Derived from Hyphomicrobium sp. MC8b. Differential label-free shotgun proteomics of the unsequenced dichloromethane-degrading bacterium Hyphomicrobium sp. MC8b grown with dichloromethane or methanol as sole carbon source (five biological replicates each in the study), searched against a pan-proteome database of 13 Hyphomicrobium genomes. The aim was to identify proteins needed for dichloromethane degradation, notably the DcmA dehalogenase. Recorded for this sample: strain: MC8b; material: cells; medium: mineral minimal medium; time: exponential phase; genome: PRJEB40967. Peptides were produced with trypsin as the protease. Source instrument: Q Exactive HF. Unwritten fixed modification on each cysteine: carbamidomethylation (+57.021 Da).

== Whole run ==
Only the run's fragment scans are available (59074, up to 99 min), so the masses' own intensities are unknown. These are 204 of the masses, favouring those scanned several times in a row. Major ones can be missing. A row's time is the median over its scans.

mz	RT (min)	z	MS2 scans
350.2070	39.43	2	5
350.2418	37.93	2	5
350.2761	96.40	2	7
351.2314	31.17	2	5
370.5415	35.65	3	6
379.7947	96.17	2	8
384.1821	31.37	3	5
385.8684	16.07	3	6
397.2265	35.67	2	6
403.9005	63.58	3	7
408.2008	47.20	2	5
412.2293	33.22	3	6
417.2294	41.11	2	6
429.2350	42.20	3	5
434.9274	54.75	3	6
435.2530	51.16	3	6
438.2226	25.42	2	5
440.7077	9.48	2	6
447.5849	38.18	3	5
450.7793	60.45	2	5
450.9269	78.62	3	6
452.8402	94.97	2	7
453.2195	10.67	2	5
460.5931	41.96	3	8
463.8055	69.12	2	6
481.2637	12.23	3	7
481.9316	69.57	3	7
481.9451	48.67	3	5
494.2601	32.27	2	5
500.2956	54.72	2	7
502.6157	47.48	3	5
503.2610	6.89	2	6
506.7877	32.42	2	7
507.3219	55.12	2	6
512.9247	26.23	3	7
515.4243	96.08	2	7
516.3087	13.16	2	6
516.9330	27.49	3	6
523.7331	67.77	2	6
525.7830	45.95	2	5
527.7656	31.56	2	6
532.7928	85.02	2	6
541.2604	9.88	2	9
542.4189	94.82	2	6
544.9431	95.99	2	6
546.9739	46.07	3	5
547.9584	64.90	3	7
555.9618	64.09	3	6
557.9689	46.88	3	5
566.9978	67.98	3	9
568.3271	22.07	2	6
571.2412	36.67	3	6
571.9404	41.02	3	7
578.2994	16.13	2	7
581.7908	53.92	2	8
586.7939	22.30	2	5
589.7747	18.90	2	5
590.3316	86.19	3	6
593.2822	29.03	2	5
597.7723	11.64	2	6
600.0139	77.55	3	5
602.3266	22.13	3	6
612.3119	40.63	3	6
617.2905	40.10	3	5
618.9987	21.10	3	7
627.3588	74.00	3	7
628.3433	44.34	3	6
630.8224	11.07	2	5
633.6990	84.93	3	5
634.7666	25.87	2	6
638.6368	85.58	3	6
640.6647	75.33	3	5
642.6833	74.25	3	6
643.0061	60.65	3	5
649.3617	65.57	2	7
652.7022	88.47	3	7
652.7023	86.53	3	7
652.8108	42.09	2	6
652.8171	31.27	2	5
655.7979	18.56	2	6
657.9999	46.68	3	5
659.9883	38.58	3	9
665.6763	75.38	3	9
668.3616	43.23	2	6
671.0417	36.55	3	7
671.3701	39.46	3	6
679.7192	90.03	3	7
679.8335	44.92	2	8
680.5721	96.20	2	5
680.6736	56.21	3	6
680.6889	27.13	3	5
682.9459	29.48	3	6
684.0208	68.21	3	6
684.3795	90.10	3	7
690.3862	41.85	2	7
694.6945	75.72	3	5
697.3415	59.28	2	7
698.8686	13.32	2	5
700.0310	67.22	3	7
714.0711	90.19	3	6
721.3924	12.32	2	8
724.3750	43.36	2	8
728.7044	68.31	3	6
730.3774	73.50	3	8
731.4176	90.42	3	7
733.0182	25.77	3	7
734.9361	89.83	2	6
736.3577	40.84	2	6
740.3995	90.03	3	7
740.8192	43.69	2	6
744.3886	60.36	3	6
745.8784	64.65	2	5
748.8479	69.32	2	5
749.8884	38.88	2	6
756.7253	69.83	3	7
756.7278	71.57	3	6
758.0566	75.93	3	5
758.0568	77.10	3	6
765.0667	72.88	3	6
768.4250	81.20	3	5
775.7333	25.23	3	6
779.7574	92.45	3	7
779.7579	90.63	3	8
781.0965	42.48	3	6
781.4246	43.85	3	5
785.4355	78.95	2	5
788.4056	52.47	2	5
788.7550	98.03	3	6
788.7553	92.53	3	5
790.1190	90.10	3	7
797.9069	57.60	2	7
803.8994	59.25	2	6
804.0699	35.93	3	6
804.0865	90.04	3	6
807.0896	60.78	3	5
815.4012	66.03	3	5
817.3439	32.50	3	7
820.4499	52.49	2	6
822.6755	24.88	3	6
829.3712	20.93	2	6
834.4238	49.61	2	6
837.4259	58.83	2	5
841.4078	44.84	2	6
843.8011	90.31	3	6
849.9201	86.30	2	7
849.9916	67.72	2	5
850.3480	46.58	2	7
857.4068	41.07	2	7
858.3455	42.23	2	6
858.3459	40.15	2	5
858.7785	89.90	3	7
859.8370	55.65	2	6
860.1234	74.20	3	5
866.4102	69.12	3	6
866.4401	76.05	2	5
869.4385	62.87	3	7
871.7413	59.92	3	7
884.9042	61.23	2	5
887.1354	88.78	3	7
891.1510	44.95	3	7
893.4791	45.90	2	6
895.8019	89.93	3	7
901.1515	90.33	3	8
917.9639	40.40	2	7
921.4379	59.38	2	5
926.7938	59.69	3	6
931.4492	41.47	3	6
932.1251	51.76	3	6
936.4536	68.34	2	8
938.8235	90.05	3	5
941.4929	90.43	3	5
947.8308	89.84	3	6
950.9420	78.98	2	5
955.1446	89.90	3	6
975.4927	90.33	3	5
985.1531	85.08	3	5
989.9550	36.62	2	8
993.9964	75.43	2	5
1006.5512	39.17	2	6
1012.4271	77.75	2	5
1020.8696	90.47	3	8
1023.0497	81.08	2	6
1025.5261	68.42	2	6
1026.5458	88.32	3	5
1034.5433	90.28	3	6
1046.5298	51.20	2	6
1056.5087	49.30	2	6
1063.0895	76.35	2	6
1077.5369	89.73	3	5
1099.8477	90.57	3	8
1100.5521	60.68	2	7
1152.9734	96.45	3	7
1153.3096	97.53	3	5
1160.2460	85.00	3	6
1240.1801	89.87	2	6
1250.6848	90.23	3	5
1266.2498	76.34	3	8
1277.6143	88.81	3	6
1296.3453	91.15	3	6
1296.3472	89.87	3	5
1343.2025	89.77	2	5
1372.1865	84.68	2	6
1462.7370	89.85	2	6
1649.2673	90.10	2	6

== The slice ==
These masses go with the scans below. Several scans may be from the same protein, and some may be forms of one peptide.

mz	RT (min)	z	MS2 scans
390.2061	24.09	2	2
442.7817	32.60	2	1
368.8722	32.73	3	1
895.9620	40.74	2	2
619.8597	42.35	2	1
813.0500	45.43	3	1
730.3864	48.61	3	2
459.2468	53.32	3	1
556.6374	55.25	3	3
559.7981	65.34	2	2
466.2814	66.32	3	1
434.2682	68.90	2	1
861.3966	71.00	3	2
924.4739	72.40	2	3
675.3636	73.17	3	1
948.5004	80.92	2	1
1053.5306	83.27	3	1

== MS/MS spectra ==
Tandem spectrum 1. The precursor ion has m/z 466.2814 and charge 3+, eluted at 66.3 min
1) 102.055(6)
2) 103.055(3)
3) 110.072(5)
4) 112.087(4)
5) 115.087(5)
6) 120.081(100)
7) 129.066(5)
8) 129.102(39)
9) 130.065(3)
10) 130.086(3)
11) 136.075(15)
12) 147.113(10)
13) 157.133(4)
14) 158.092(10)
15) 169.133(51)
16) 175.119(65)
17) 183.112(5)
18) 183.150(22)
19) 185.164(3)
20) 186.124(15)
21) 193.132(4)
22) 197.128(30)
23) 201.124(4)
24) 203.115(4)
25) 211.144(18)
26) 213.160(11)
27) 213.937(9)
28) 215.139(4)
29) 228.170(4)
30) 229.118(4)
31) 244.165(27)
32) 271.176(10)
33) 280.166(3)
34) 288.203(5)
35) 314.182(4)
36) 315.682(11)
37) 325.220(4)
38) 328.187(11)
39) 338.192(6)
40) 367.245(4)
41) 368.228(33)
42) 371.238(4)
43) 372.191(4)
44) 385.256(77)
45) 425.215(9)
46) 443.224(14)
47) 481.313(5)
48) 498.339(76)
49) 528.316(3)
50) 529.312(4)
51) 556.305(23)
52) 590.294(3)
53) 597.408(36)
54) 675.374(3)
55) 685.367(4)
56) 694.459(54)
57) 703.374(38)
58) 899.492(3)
Peak annotations: y1 175.119, y2 288.203, y3 385.256, y3++ 193.132, y4 498.339, y5 597.408, y6 694.459, b2 129.066, b4 314.182, b5 443.224, b6 556.305, b7 703.374, b9 899.492, y2-NH3 271.176, y3-H2O 367.245, y3-NH3 368.228, y4-NH3 481.313, b5-H2O 425.215, b7-H2O 685.367, a3 158.092, a6 528.316, internal PV-CO 169.133, internal LP-CO 183.150, internal VL-CO 185.164, internal GK 186.124, internal PV 197.128, internal LP 211.144, internal VL 213.160, immonium E 102.055, immonium R-NH3 112.087, immonium F 120.081
Interpretation: AGGKELFPVLPLR
Assignment confidence: secure
Protein: a variant or close relative of Lon protease (lon, N0BBD3, Hyphomicrobium denitrificans)

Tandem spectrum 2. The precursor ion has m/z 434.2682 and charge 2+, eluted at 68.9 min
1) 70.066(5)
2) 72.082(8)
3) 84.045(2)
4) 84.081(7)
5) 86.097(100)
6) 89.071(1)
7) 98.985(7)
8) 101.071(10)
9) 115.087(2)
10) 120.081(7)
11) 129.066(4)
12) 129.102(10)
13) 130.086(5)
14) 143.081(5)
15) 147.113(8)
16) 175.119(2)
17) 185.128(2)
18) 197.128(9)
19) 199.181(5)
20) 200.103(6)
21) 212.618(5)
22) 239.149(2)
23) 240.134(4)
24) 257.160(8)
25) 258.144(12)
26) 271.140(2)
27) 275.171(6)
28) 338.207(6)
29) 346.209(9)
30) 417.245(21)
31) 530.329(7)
Peak annotations: y1 147.113, y2 275.171, y3 346.209, y4 417.245, y5 530.329, b3 338.207, y1-H2O 129.102, y1-NH3 130.086, y2-H2O 257.160, y2-NH3 258.144, a1 84.045, a2 197.128, internal AA-CO 115.087, internal AA 143.081, internal LA 185.128, internal AQ 200.103, internal AAQ 271.140, immonium K-NH3 84.081, immonium L/I 86.097, immonium Q 101.071
Interpretation: (-17.03)-QILLAAQK
Assignment confidence: secure
Protein: Lon protease (lon, N0BBD3, Hyphomicrobium denitrificans)

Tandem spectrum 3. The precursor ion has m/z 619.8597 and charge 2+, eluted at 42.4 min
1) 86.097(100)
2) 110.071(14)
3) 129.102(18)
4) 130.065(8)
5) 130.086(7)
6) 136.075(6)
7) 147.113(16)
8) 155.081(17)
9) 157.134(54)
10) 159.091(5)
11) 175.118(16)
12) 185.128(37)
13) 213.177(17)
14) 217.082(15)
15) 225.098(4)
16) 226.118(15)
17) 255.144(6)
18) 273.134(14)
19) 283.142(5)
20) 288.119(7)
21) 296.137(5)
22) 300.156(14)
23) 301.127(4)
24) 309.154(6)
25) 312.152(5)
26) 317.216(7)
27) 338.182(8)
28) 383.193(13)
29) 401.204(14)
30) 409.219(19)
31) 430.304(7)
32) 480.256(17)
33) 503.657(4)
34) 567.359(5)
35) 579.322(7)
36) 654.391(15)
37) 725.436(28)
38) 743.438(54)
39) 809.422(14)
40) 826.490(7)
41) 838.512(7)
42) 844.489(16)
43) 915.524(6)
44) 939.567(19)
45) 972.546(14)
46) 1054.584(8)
Peak annotations: y1 147.113, y3 317.216, y4 430.304, y5 567.359, y6 654.391, y7 725.436, y8 838.512, y9 939.567, y10 1054.584, b2 185.128, b3 300.156, b4 401.204, b8 809.422, y1-H2O 129.102, y1-NH3 130.086, b4-H2O 383.193, a2 157.134, internal DT 217.082, internal SH 225.098, internal ADT 288.119, internal ASH 296.137, internal SHL 338.182, internal IASH 409.219, immonium L/I 86.097, immonium H 110.071
Interpretation: LADTIASHLAVK
Assignment confidence: secure
Protein: Lon protease (lon, N0BBD3, Hyphomicrobium denitrificans)

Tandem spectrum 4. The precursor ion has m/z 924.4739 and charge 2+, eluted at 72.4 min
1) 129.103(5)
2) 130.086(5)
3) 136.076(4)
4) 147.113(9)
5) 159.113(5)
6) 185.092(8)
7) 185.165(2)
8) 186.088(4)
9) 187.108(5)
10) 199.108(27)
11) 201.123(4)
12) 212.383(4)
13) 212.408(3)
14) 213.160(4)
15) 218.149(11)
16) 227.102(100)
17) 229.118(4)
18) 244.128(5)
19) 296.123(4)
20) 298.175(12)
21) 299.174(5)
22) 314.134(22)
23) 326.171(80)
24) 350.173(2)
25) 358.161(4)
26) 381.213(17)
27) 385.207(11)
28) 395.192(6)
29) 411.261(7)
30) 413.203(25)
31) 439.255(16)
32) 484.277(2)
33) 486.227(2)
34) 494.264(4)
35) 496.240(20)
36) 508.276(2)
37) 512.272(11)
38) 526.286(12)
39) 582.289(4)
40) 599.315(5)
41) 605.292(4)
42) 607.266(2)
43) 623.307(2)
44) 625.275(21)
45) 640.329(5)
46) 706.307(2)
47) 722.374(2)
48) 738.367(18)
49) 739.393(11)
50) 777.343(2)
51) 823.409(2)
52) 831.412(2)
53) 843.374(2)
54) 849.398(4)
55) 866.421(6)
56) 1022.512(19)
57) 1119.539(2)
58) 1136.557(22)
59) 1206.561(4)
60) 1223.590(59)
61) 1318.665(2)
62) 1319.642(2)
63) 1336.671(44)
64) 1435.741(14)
Peak annotations: y1 147.113, y2 218.149, y3 381.213, y4 496.240, y6 738.367, y7 866.421, y9 1022.512, y10 1136.557, y11 1223.590, y12 1336.671, y13 1435.741, b2 187.108, b4 413.203, b5 512.272, y1-H2O 129.103, y1-NH3 130.086, y2-NH3 201.123, y5-H2O 607.266, y7-NH3 849.398, y10-NH3 1119.539, y11-NH3 1206.561, y12-H2O 1318.665, y12-NH3 1319.642, b4-H2O 395.192, b5-H2O 494.264, a2 159.113, a4 385.207, a5 484.277, internal SP 185.092, internal VL-CO 185.165, internal GQ 186.088, internal PE-CO 199.108, internal VL 213.160, internal PE 227.102, internal EV 229.118, internal SPE-H2O 296.123, internal GQI 299.174, internal SPE 314.134, internal PEV 326.171, internal IED 358.161, internal PEVL 439.255, internal PEVLS 526.286, internal PEVLSN 640.329, immonium Y 136.076
Interpretation: VSPEVLSNVGQIEDYAK
Assignment confidence: secure
Protein: Lon protease (lon, N0BBD3, Hyphomicrobium denitrificans)

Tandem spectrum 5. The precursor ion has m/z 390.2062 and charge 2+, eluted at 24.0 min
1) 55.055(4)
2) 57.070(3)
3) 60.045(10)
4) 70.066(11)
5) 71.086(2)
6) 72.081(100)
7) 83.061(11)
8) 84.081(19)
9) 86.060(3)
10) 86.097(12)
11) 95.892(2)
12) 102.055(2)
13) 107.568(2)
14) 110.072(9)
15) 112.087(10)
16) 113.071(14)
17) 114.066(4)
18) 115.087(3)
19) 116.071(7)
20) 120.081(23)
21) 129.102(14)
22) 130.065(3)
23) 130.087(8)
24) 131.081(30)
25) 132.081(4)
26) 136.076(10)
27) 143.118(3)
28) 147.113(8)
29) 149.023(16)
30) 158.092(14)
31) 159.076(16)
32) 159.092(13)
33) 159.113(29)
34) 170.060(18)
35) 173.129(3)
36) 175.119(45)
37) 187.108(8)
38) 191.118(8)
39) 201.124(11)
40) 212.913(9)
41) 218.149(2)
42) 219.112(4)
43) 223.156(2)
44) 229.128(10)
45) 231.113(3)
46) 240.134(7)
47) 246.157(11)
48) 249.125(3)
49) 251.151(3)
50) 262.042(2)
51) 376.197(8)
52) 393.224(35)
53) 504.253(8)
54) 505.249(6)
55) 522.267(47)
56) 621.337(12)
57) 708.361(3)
Peak annotations: y1 175.119, y2 246.157, y3 393.224, y4 522.267, y5 621.337, y6 708.361, b2 159.076, y1-NH3 158.092, y2-NH3 229.128, y3-NH3 376.197, y4-H2O 504.253, b3-H2O 240.134, a2 131.081, internal SV-CO 159.113, internal SV 187.108, internal FA-CO 191.118, internal FA 219.112, immonium S 60.045, immonium V 72.081, immonium E 102.055, immonium R-NH3 112.087, immonium F 120.081
Interpretation: ASVEFAR
Assignment confidence: secure
Protein: 4-hydroxy-tetrahydrodipicolinate reductase (dapB, A0A1I7NSU6, Hyphomicrobium facile)

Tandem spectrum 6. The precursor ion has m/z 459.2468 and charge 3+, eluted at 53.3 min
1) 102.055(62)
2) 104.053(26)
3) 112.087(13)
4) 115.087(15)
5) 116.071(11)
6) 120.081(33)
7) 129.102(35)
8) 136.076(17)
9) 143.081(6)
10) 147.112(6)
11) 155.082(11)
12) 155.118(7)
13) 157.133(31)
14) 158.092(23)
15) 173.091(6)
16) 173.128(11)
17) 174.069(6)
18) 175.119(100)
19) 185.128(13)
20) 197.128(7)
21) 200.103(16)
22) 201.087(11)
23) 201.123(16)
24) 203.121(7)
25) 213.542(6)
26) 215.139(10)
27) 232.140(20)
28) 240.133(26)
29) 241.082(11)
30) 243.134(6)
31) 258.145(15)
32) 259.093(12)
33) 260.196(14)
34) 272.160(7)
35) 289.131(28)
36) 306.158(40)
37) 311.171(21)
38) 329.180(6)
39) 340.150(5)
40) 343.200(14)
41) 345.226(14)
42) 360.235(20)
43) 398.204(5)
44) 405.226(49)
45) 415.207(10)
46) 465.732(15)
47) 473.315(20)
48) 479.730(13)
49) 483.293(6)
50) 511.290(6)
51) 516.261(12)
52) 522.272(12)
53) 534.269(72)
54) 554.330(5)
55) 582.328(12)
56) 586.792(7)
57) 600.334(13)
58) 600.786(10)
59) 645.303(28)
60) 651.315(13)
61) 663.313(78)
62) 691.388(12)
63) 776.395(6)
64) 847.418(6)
Peak annotations: y1 175.119, y2 306.158, y3 405.226, y4 534.269, y5 663.313, y6 776.395, b2 258.145, b3++ 173.091, b6 600.334, y1-NH3 158.092, y2-NH3 289.131, y4-H2O 516.261, y5-H2O 645.303, b2-H2O 240.133, b5-H2O 511.290, b6-H2O 582.328, a1 102.055, internal AA-CO 115.087, internal AA 143.081, internal IA-CO 157.133, internal SI-CO 173.128, internal IA 185.128, internal SI 201.123, internal LE-CO 215.139, internal EE-H2O 241.082, internal LE 243.134, internal EE 259.093, internal SIA 272.160, internal SIAA 343.200, immonium M 104.053, immonium R-NH3 112.087
Interpretation: EKSIAALEEVMR
Assignment confidence: secure
Protein: Lon protease (lon, N0BBD3, Hyphomicrobium denitrificans)

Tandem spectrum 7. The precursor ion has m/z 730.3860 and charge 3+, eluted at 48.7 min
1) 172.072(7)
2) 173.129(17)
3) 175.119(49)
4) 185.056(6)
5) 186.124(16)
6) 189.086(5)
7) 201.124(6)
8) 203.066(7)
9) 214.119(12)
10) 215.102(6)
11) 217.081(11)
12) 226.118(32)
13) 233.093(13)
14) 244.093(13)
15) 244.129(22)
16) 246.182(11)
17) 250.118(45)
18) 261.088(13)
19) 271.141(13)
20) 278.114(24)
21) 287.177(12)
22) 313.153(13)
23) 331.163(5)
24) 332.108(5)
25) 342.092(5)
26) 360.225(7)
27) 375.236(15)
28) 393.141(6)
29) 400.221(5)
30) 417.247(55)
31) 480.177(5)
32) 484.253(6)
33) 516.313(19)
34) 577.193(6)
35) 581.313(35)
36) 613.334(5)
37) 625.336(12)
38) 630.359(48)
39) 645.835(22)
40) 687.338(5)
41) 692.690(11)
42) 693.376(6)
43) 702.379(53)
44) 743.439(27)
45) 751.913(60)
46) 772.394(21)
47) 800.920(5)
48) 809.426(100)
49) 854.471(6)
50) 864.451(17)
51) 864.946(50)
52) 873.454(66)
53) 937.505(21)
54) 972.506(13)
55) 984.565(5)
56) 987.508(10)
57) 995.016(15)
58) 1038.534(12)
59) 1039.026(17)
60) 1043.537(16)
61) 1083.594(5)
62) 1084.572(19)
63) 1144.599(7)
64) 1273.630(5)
Peak annotations: y1 175.119, y3 417.247, y4++ 287.177, y10++ 581.313, y11++ 645.835, y13++ 751.913, y14++ 809.426, y15++ 873.454, y16++ 937.505, y16+++ 625.336, y17++ 995.016, y18++ 1038.534, y18+++ 692.690, b2 201.124, b6 687.338, y3-NH3 400.221, y6-NH3 772.394, y8-NH3 972.506, y9-NH3 1043.537, y10-NH3 1144.599, y11-NH3 1273.630, y12-H2O++ 693.376, y14-NH3++ 800.920, y15-H2O++ 864.451, y15-NH3++ 864.946, a2 173.129, internal SD-H2O 185.056, internal SE-CO 189.086, internal SD 203.066, internal DV 215.102, internal SE 217.081, internal QD 244.093, internal DK 244.129, internal SDK-H2O 313.153, internal SDK 331.163
Interpretation: ISDKQDVLETASISERLER
Assignment confidence: secure
Protein: Lon protease (lon, N0BBD3, Hyphomicrobium denitrificans)

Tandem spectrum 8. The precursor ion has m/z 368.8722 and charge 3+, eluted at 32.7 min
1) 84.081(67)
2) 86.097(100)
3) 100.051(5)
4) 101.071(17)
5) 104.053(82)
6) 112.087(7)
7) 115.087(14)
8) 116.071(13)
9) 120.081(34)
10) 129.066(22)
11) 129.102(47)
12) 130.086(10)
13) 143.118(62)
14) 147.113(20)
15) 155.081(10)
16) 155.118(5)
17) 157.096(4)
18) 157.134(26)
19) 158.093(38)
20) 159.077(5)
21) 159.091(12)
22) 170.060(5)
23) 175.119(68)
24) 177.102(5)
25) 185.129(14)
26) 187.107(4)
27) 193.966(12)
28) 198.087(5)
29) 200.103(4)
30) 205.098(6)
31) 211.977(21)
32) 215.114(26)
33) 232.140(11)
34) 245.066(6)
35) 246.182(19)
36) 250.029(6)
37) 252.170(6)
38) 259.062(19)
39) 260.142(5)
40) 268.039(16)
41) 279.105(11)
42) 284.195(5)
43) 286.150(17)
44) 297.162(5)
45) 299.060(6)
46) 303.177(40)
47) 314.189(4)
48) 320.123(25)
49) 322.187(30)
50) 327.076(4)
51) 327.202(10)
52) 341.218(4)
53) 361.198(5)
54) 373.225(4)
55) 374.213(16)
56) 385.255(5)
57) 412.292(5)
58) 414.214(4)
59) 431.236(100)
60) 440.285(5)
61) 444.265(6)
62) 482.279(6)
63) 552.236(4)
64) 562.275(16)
Peak annotations: y1 175.119, y2 232.140, y3 303.177, y4 374.213, y5 431.236, y6 562.275, b2 260.142, b3 373.225, b4 444.265, y1-NH3 158.093, y2-NH3 215.114, y3-NH3 286.150, internal GA-CO 101.071, internal GA 129.066, internal IA-CO 157.134, internal IA 185.129, internal GAA 200.103, internal IAV 284.195, internal KIAV 412.292, immonium K-NH3 84.081, immonium L/I 86.097, immonium M 104.053, immonium R-NH3 112.087
Interpretation: MKIAVMGAAGR
Assignment confidence: secure
Protein: 4-hydroxy-tetrahydrodipicolinate reductase (dapB, A0A1I7NSU6, Hyphomicrobium facile)

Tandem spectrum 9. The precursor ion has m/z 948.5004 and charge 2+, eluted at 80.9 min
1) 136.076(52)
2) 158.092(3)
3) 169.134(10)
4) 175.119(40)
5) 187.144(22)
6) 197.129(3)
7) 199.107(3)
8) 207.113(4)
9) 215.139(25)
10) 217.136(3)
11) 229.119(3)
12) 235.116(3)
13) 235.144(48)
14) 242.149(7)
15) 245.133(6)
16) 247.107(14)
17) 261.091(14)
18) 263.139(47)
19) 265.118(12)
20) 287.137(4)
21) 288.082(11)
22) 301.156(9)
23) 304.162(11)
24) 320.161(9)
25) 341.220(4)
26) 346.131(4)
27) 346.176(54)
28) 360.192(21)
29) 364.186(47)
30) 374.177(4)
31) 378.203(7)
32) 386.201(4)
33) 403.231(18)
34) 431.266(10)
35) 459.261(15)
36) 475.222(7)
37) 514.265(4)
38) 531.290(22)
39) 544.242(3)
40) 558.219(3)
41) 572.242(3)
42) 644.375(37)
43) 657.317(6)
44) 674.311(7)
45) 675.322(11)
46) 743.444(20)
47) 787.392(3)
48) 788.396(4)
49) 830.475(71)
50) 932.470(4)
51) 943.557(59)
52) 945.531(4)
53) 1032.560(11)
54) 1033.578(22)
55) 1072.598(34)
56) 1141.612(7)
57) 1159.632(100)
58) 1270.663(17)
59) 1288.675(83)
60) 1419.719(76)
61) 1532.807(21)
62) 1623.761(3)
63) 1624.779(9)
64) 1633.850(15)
Peak annotations: y1 175.119, y2 304.162, y3 403.231, y4 531.290, y5 644.375, y6 743.444, y7 830.475, y8 943.557, y9 1072.598, y10 1159.632, y11 1288.675, y12 1419.719, y13 1532.807, y14 1633.850, b2 263.139, b3 364.186, y1-NH3 158.092, y2-NH3 287.137, y3-NH3 386.201, y4-NH3 514.265, y11-H2O 1270.663, b3-H2O 346.176, b4-H2O 459.261, a2 235.144, internal TL-CO 187.144, internal TL-H2O 197.129, internal TL 215.139, internal LM-CO 217.136, internal VE 229.119, internal LQ 242.149, internal LM 245.133, internal YT-H2O 247.107, internal ME 261.091, internal YT 265.118, internal VLQ 341.220, internal YTL-H2O 360.192, internal LME 374.177, internal YTL 378.203, internal TLME 475.222, immonium Y 136.076
Interpretation: VYTLMESEISVLQVER
Assignment confidence: probable
Protein: Lon protease (lon, N0BBD3, Hyphomicrobium denitrificans)

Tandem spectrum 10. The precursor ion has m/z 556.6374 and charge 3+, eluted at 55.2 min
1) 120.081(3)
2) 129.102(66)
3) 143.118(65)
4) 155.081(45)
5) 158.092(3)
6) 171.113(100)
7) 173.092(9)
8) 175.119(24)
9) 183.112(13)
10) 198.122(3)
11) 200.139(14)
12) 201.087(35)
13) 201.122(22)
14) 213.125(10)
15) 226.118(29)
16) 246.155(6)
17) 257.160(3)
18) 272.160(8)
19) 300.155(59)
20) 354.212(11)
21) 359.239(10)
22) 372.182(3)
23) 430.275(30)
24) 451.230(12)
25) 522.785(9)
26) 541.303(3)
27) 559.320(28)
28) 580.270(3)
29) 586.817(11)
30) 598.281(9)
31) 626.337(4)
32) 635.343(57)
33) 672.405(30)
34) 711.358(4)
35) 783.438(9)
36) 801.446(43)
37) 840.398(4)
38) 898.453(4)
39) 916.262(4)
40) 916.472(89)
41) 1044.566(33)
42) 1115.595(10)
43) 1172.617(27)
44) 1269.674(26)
Peak annotations: y1 175.119, y2 246.155, y3 359.239, y4 430.275, y5 559.320, y6 672.405, y7 801.446, y8 916.472, y9 1044.566, y9++ 522.785, y10 1115.595, y11 1172.617, y11++ 586.817, y12 1269.674, y12++ 635.343, b2 171.113, b3 300.155, y1-NH3 158.092, y5-H2O 541.303, y7-H2O 783.438, y8-H2O 898.453, y12-H2O++ 626.337, a2 143.118, a3 272.160, internal PG 155.081, internal AE-CO 173.092, internal AK 200.139, internal AE 201.087, internal PGA 226.118, internal GAK 257.160, internal PGAK 354.212, internal PGAKDE 598.281
Interpretation: VAEVPGAKDELEALAR
Assignment confidence: secure
Protein: Lon protease (lon, N0BBD3, Hyphomicrobium denitrificans)

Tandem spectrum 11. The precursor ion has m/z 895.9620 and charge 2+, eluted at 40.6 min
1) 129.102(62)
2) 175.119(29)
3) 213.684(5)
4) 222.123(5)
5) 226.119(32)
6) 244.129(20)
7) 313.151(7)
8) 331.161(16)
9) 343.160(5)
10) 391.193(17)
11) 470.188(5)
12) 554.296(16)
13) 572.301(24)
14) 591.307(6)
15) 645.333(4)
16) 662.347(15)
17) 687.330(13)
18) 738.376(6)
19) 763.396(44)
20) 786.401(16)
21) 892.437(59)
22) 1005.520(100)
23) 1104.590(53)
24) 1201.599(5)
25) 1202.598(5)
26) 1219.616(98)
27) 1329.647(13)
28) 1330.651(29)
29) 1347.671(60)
Peak annotations: y1 175.119, y3 391.193, y5 591.307, y6 662.347, y7 763.396, y8 892.437, y9 1005.520, y10 1104.590, y11 1219.616, y12 1347.671, b5 572.301, b6 687.330, b7 786.401, y11-H2O 1201.599, y11-NH3 1202.598, y12-NH3 1330.651, b5-H2O 554.296, internal DK 244.129, internal SDK-H2O 313.151, internal SDK 331.161, internal QDV 343.160
Interpretation: ISDKQDVLETASISER
Assignment confidence: secure
Protein: Lon protease (lon, N0BBD3, Hyphomicrobium denitrificans)

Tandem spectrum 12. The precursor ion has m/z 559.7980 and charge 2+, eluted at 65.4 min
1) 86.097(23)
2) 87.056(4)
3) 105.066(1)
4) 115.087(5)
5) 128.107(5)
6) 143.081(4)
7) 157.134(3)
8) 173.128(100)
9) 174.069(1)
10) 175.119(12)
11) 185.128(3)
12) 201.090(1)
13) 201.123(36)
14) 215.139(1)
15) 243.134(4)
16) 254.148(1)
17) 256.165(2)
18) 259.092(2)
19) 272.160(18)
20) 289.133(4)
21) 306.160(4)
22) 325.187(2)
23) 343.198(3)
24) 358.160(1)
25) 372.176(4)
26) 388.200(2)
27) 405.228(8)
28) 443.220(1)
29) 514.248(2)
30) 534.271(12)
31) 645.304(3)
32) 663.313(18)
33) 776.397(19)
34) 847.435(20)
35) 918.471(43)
Against scan 6, this peptide measures about 257.14 Da lighter. Recurring here: that scan's y1, y2, y3, y4, y5 and y6. Moved by the same mass: scan 6's b6 to 343.198 (b4 here).
Peak annotations: y1 175.119, y2 306.160, y3 405.228, y4 534.271, y5 663.313, y6 776.397, y7 847.435, y8 918.471, b2 201.123, b3 272.160, b4 343.198, y2-NH3 289.133, y3-NH3 388.200, y5-H2O 645.304, b3-H2O 254.148, b4-H2O 325.187, a2 173.128, internal AA-CO 115.087, internal AA 143.081, internal IA-CO 157.134, internal IA 185.128, internal LE-CO 215.139, internal LE 243.134, internal IAA 256.165, internal EE 259.092, internal EEV 358.160, internal LEE 372.176, immonium L/I 86.097
Interpretation: SIAALEEVMR
Assignment confidence: secure
Protein: Lon protease (lon, N0BBD3, Hyphomicrobium denitrificans)

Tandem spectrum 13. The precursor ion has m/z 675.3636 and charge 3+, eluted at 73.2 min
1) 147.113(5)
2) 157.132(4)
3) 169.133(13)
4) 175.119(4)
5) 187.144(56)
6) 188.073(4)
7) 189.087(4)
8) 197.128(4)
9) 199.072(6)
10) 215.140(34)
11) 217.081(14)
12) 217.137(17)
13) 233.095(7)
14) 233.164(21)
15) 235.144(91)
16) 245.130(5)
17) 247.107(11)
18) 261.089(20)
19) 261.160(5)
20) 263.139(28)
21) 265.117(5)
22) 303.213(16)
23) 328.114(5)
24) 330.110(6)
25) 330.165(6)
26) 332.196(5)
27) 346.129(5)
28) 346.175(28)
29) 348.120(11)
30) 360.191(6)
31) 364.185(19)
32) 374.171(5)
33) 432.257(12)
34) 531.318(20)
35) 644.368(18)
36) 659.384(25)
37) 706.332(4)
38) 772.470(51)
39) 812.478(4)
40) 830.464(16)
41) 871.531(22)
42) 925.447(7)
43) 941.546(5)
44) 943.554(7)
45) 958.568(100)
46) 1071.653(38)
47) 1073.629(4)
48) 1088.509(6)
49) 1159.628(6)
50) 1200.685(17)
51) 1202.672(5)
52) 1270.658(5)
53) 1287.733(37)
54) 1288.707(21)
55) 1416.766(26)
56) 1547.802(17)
Against scan 9, the neutral mass is about 128.08 Da heavier. Recurring here: that scan's b2 and b3. Shifted by that mass: that scan's y3 to 531.318 (y4 here), y4 to 659.384 (y5 here), y5 to 772.470 (y6 here), y6 to 871.531 (y7 here), y7 to 958.568 (y8 here).
Peak annotations: y1 147.113, y2 303.213, y3 432.257, y4 531.318, y5 659.384, y6 772.470, y7 871.531, y8 958.568, y9 1071.653, y10 1200.685, y11 1287.733, y11++ 644.368, y12 1416.766, y13 1547.802, b2 263.139, b3 364.185, y8-NH3 941.546, b2-H2O 245.130, b3-H2O 346.175, a2 235.144, internal TL-CO 187.144, internal ES-CO 189.087, internal TL-H2O 197.128, internal ES-H2O 199.072, internal TL 215.140, internal ES 217.081, internal ME-CO 233.095, internal YT-H2O 247.107, internal ME 261.089, internal YT 265.117, internal MES-H2O 330.110, internal SEI 330.165, internal MES 348.120
Interpretation: VYTLMESEISVLQVERK
Assignment confidence: secure
Protein: Lon protease (lon, N0BBD3, Hyphomicrobium denitrificans)

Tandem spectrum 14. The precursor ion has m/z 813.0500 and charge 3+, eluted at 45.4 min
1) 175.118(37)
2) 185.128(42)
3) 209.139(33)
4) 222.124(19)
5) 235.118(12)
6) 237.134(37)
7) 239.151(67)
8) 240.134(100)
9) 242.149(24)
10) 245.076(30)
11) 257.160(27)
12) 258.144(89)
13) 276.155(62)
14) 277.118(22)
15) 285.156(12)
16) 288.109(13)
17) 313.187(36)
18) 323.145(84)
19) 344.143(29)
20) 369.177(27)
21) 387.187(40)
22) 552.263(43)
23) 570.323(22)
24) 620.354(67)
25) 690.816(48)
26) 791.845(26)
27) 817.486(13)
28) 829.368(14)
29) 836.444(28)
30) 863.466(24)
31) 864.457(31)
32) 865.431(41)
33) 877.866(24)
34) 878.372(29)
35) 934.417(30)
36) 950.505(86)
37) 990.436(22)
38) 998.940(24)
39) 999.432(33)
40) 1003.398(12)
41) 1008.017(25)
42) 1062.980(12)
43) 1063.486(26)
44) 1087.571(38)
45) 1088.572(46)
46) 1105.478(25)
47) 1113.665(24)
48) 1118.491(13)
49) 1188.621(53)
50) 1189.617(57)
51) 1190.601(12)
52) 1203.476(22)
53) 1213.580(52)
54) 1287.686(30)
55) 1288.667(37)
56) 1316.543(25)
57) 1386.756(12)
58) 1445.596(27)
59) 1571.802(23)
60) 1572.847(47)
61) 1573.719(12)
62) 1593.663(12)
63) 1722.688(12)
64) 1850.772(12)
Peak annotations: y2 276.155, y4 552.263, y7 865.431, y11++ 690.816, y13++ 791.845, y15++ 877.866, y16++ 934.417, y17++ 998.940, y18++ 1062.980, b2 185.128, b3 313.187, b5 570.323, y2-H2O 258.144, y3-H2O 387.187, y19-NH3++ 1118.491, internal DDI 344.143, y15++ isotope 878.372, y18++ isotope 1063.486
Interpretation: AIQKELGDSDERDDIAEFEEK
Assignment confidence: secure
Protein: a variant or close relative of Lon protease (lon, N0BBD3, Hyphomicrobium denitrificans)

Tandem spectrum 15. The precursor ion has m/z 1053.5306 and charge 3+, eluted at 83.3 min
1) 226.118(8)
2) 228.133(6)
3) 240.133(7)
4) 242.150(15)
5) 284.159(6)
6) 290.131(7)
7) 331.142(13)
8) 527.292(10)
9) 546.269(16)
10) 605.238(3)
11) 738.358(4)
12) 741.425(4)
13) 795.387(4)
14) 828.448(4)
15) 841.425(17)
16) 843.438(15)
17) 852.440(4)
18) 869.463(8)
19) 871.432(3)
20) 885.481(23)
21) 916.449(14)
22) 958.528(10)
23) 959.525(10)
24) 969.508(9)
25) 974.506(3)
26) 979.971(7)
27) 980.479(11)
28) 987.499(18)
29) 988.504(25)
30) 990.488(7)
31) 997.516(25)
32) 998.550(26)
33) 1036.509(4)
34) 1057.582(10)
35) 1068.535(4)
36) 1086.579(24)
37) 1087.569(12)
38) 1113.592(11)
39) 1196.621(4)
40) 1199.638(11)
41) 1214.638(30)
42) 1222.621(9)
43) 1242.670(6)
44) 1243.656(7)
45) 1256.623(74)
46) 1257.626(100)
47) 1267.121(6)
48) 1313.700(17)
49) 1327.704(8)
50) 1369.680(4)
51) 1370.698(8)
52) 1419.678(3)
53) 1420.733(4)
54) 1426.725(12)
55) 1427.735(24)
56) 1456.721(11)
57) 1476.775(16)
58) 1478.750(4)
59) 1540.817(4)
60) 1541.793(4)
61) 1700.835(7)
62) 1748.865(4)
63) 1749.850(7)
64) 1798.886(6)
Peak annotations: none
Interpretation: no reliable match

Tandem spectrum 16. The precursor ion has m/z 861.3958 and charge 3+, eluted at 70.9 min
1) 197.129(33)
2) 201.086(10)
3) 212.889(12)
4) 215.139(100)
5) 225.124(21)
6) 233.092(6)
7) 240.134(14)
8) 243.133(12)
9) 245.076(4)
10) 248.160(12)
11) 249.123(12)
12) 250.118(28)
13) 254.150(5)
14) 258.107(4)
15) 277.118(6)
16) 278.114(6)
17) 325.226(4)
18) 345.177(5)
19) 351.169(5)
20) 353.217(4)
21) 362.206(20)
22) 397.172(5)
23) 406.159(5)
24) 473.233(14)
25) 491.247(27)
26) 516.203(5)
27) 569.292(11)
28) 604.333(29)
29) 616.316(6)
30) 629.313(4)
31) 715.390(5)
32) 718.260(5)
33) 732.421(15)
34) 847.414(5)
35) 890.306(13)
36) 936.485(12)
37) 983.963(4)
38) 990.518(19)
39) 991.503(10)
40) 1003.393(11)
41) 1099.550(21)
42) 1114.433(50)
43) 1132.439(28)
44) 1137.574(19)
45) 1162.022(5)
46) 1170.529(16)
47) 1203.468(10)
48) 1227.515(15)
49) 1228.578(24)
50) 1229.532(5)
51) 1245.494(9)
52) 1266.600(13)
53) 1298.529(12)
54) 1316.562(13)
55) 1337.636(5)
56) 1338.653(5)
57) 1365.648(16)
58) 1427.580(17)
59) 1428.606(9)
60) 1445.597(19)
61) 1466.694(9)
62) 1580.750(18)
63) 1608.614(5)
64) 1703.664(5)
Peak annotations: y2 248.160, y3 362.206, y4 491.247, y5 604.333, y6 732.421, y8 990.518, y9 1137.574, y9++ 569.292, y10 1266.600, y11 1337.636, y20++ 1170.529, b2 243.133, b10 1132.439, b12 1316.562, b13 1445.597, y3-NH3 345.177, y4-H2O 473.233, y6-NH3 715.390, y20-NH3++ 1162.022, b2-H2O 225.124, b4-H2O 397.172, b10-H2O 1114.433, b11-H2O 1227.515, b12-H2O 1298.529, b13-H2O 1427.580, a2 215.139, internal AE 201.086, internal DE 245.076, internal EF-CO 249.123, internal EF 277.118, internal EFE 406.159, internal DERD 516.203
Interpretation: ELGDSDERDDIAEFEEKIENTK
Assignment confidence: secure
Protein: a variant or close relative of Lon protease (lon, N0BBD3, Hyphomicrobium denitrificans)

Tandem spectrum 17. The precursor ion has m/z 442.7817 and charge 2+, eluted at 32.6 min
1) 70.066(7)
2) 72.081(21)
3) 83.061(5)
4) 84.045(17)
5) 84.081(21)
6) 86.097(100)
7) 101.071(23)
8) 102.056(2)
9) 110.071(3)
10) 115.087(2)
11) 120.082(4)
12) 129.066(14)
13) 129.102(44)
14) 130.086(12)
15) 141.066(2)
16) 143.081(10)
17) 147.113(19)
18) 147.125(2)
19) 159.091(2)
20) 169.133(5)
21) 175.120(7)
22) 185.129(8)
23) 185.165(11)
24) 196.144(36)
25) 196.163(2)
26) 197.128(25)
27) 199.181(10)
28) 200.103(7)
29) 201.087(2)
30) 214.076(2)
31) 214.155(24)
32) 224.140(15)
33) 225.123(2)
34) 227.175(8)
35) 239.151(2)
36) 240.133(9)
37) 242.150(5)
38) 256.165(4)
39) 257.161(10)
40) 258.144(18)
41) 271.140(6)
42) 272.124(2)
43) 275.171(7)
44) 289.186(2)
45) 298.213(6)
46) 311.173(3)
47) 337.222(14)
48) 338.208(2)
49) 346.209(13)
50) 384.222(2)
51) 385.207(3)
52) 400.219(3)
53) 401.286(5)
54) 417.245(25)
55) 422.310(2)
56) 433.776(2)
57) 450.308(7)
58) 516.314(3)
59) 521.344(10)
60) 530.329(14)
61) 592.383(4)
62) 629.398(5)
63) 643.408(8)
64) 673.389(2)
Compared with scan 2, this peptide measures about 17.03 Da heavier. The peaks in common include that scan's y1, y2, y3, y4 and y5.
Peak annotations: y1 147.113, y2 275.171, y3 346.209, y4 417.245, y5 530.329, y6 643.408, b2 242.150, y1-H2O 129.102, y1-NH3 130.086, y2-H2O 257.161, y2-NH3 258.144, y4-NH3 400.219, b2-H2O 224.140, b2-NH3 225.123, b3-H2O 337.222, b3-NH3 338.208, b4-H2O 450.308, b5-H2O 521.344, b6-H2O 592.383, a1 101.071, a2 214.155, prec-H2O++ 433.776, internal AA-CO 115.087, internal AA 143.081, internal LA 185.129, internal IL-CO 199.181, internal AQ 200.103, internal IL 227.175, internal LAA 256.165, internal AAQ 271.140, internal LLA 298.213, internal LAAQ 384.222, immonium Q-NH3 84.045, immonium K-NH3 84.081, immonium L/I 86.097
Interpretation: QILLAAQK
Assignment confidence: secure
Protein: Lon protease (lon, N0BBD3, Hyphomicrobium denitrificans)

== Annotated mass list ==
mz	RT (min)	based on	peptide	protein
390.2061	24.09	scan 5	ASVEFAR	dapB
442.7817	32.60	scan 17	QILLAAQK	lon
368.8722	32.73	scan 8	MKIAVMGAAGR	dapB
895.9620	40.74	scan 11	ISDKQDVLETASISER	lon
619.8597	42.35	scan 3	LADTIASHLAVK	lon
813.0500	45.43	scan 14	AIQKELGDSDERDDIAEFEEK	a variant or close relative of lon
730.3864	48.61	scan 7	ISDKQDVLETASISERLER	lon
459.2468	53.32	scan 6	EKSIAALEEVMR	lon
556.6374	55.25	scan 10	VAEVPGAKDELEALAR	lon
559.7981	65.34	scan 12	SIAALEEVMR	lon
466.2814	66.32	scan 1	AGGKELFPVLPLR	a variant or close relative of lon
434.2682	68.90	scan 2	(-17.03)-QILLAAQK	lon
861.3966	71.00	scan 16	ELGDSDERDDIAEFEEKIENTK	a variant or close relative of lon
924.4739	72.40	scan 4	VSPEVLSNVGQIEDYAK	lon
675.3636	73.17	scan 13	VYTLMESEISVLQVERK	lon
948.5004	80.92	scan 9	VYTLMESEISVLQVER	lon
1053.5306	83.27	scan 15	not assigned	-

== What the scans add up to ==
- Scans 1, 2, 3, 4, 6, 7, 9, 10, 11, 12, 13, 14, 16 and 17: 13 peptides of Lon protease (lon, N0BBD3, Hyphomicrobium denitrificans) or of its close relatives.
- Scans 5 and 8: 2 peptides of 4-hydroxy-tetrahydrodipicolinate reductase (dapB, A0A1I7NSU6, Hyphomicrobium facile). These scans cover residues 1-11 and 79-85 of its 265 residues.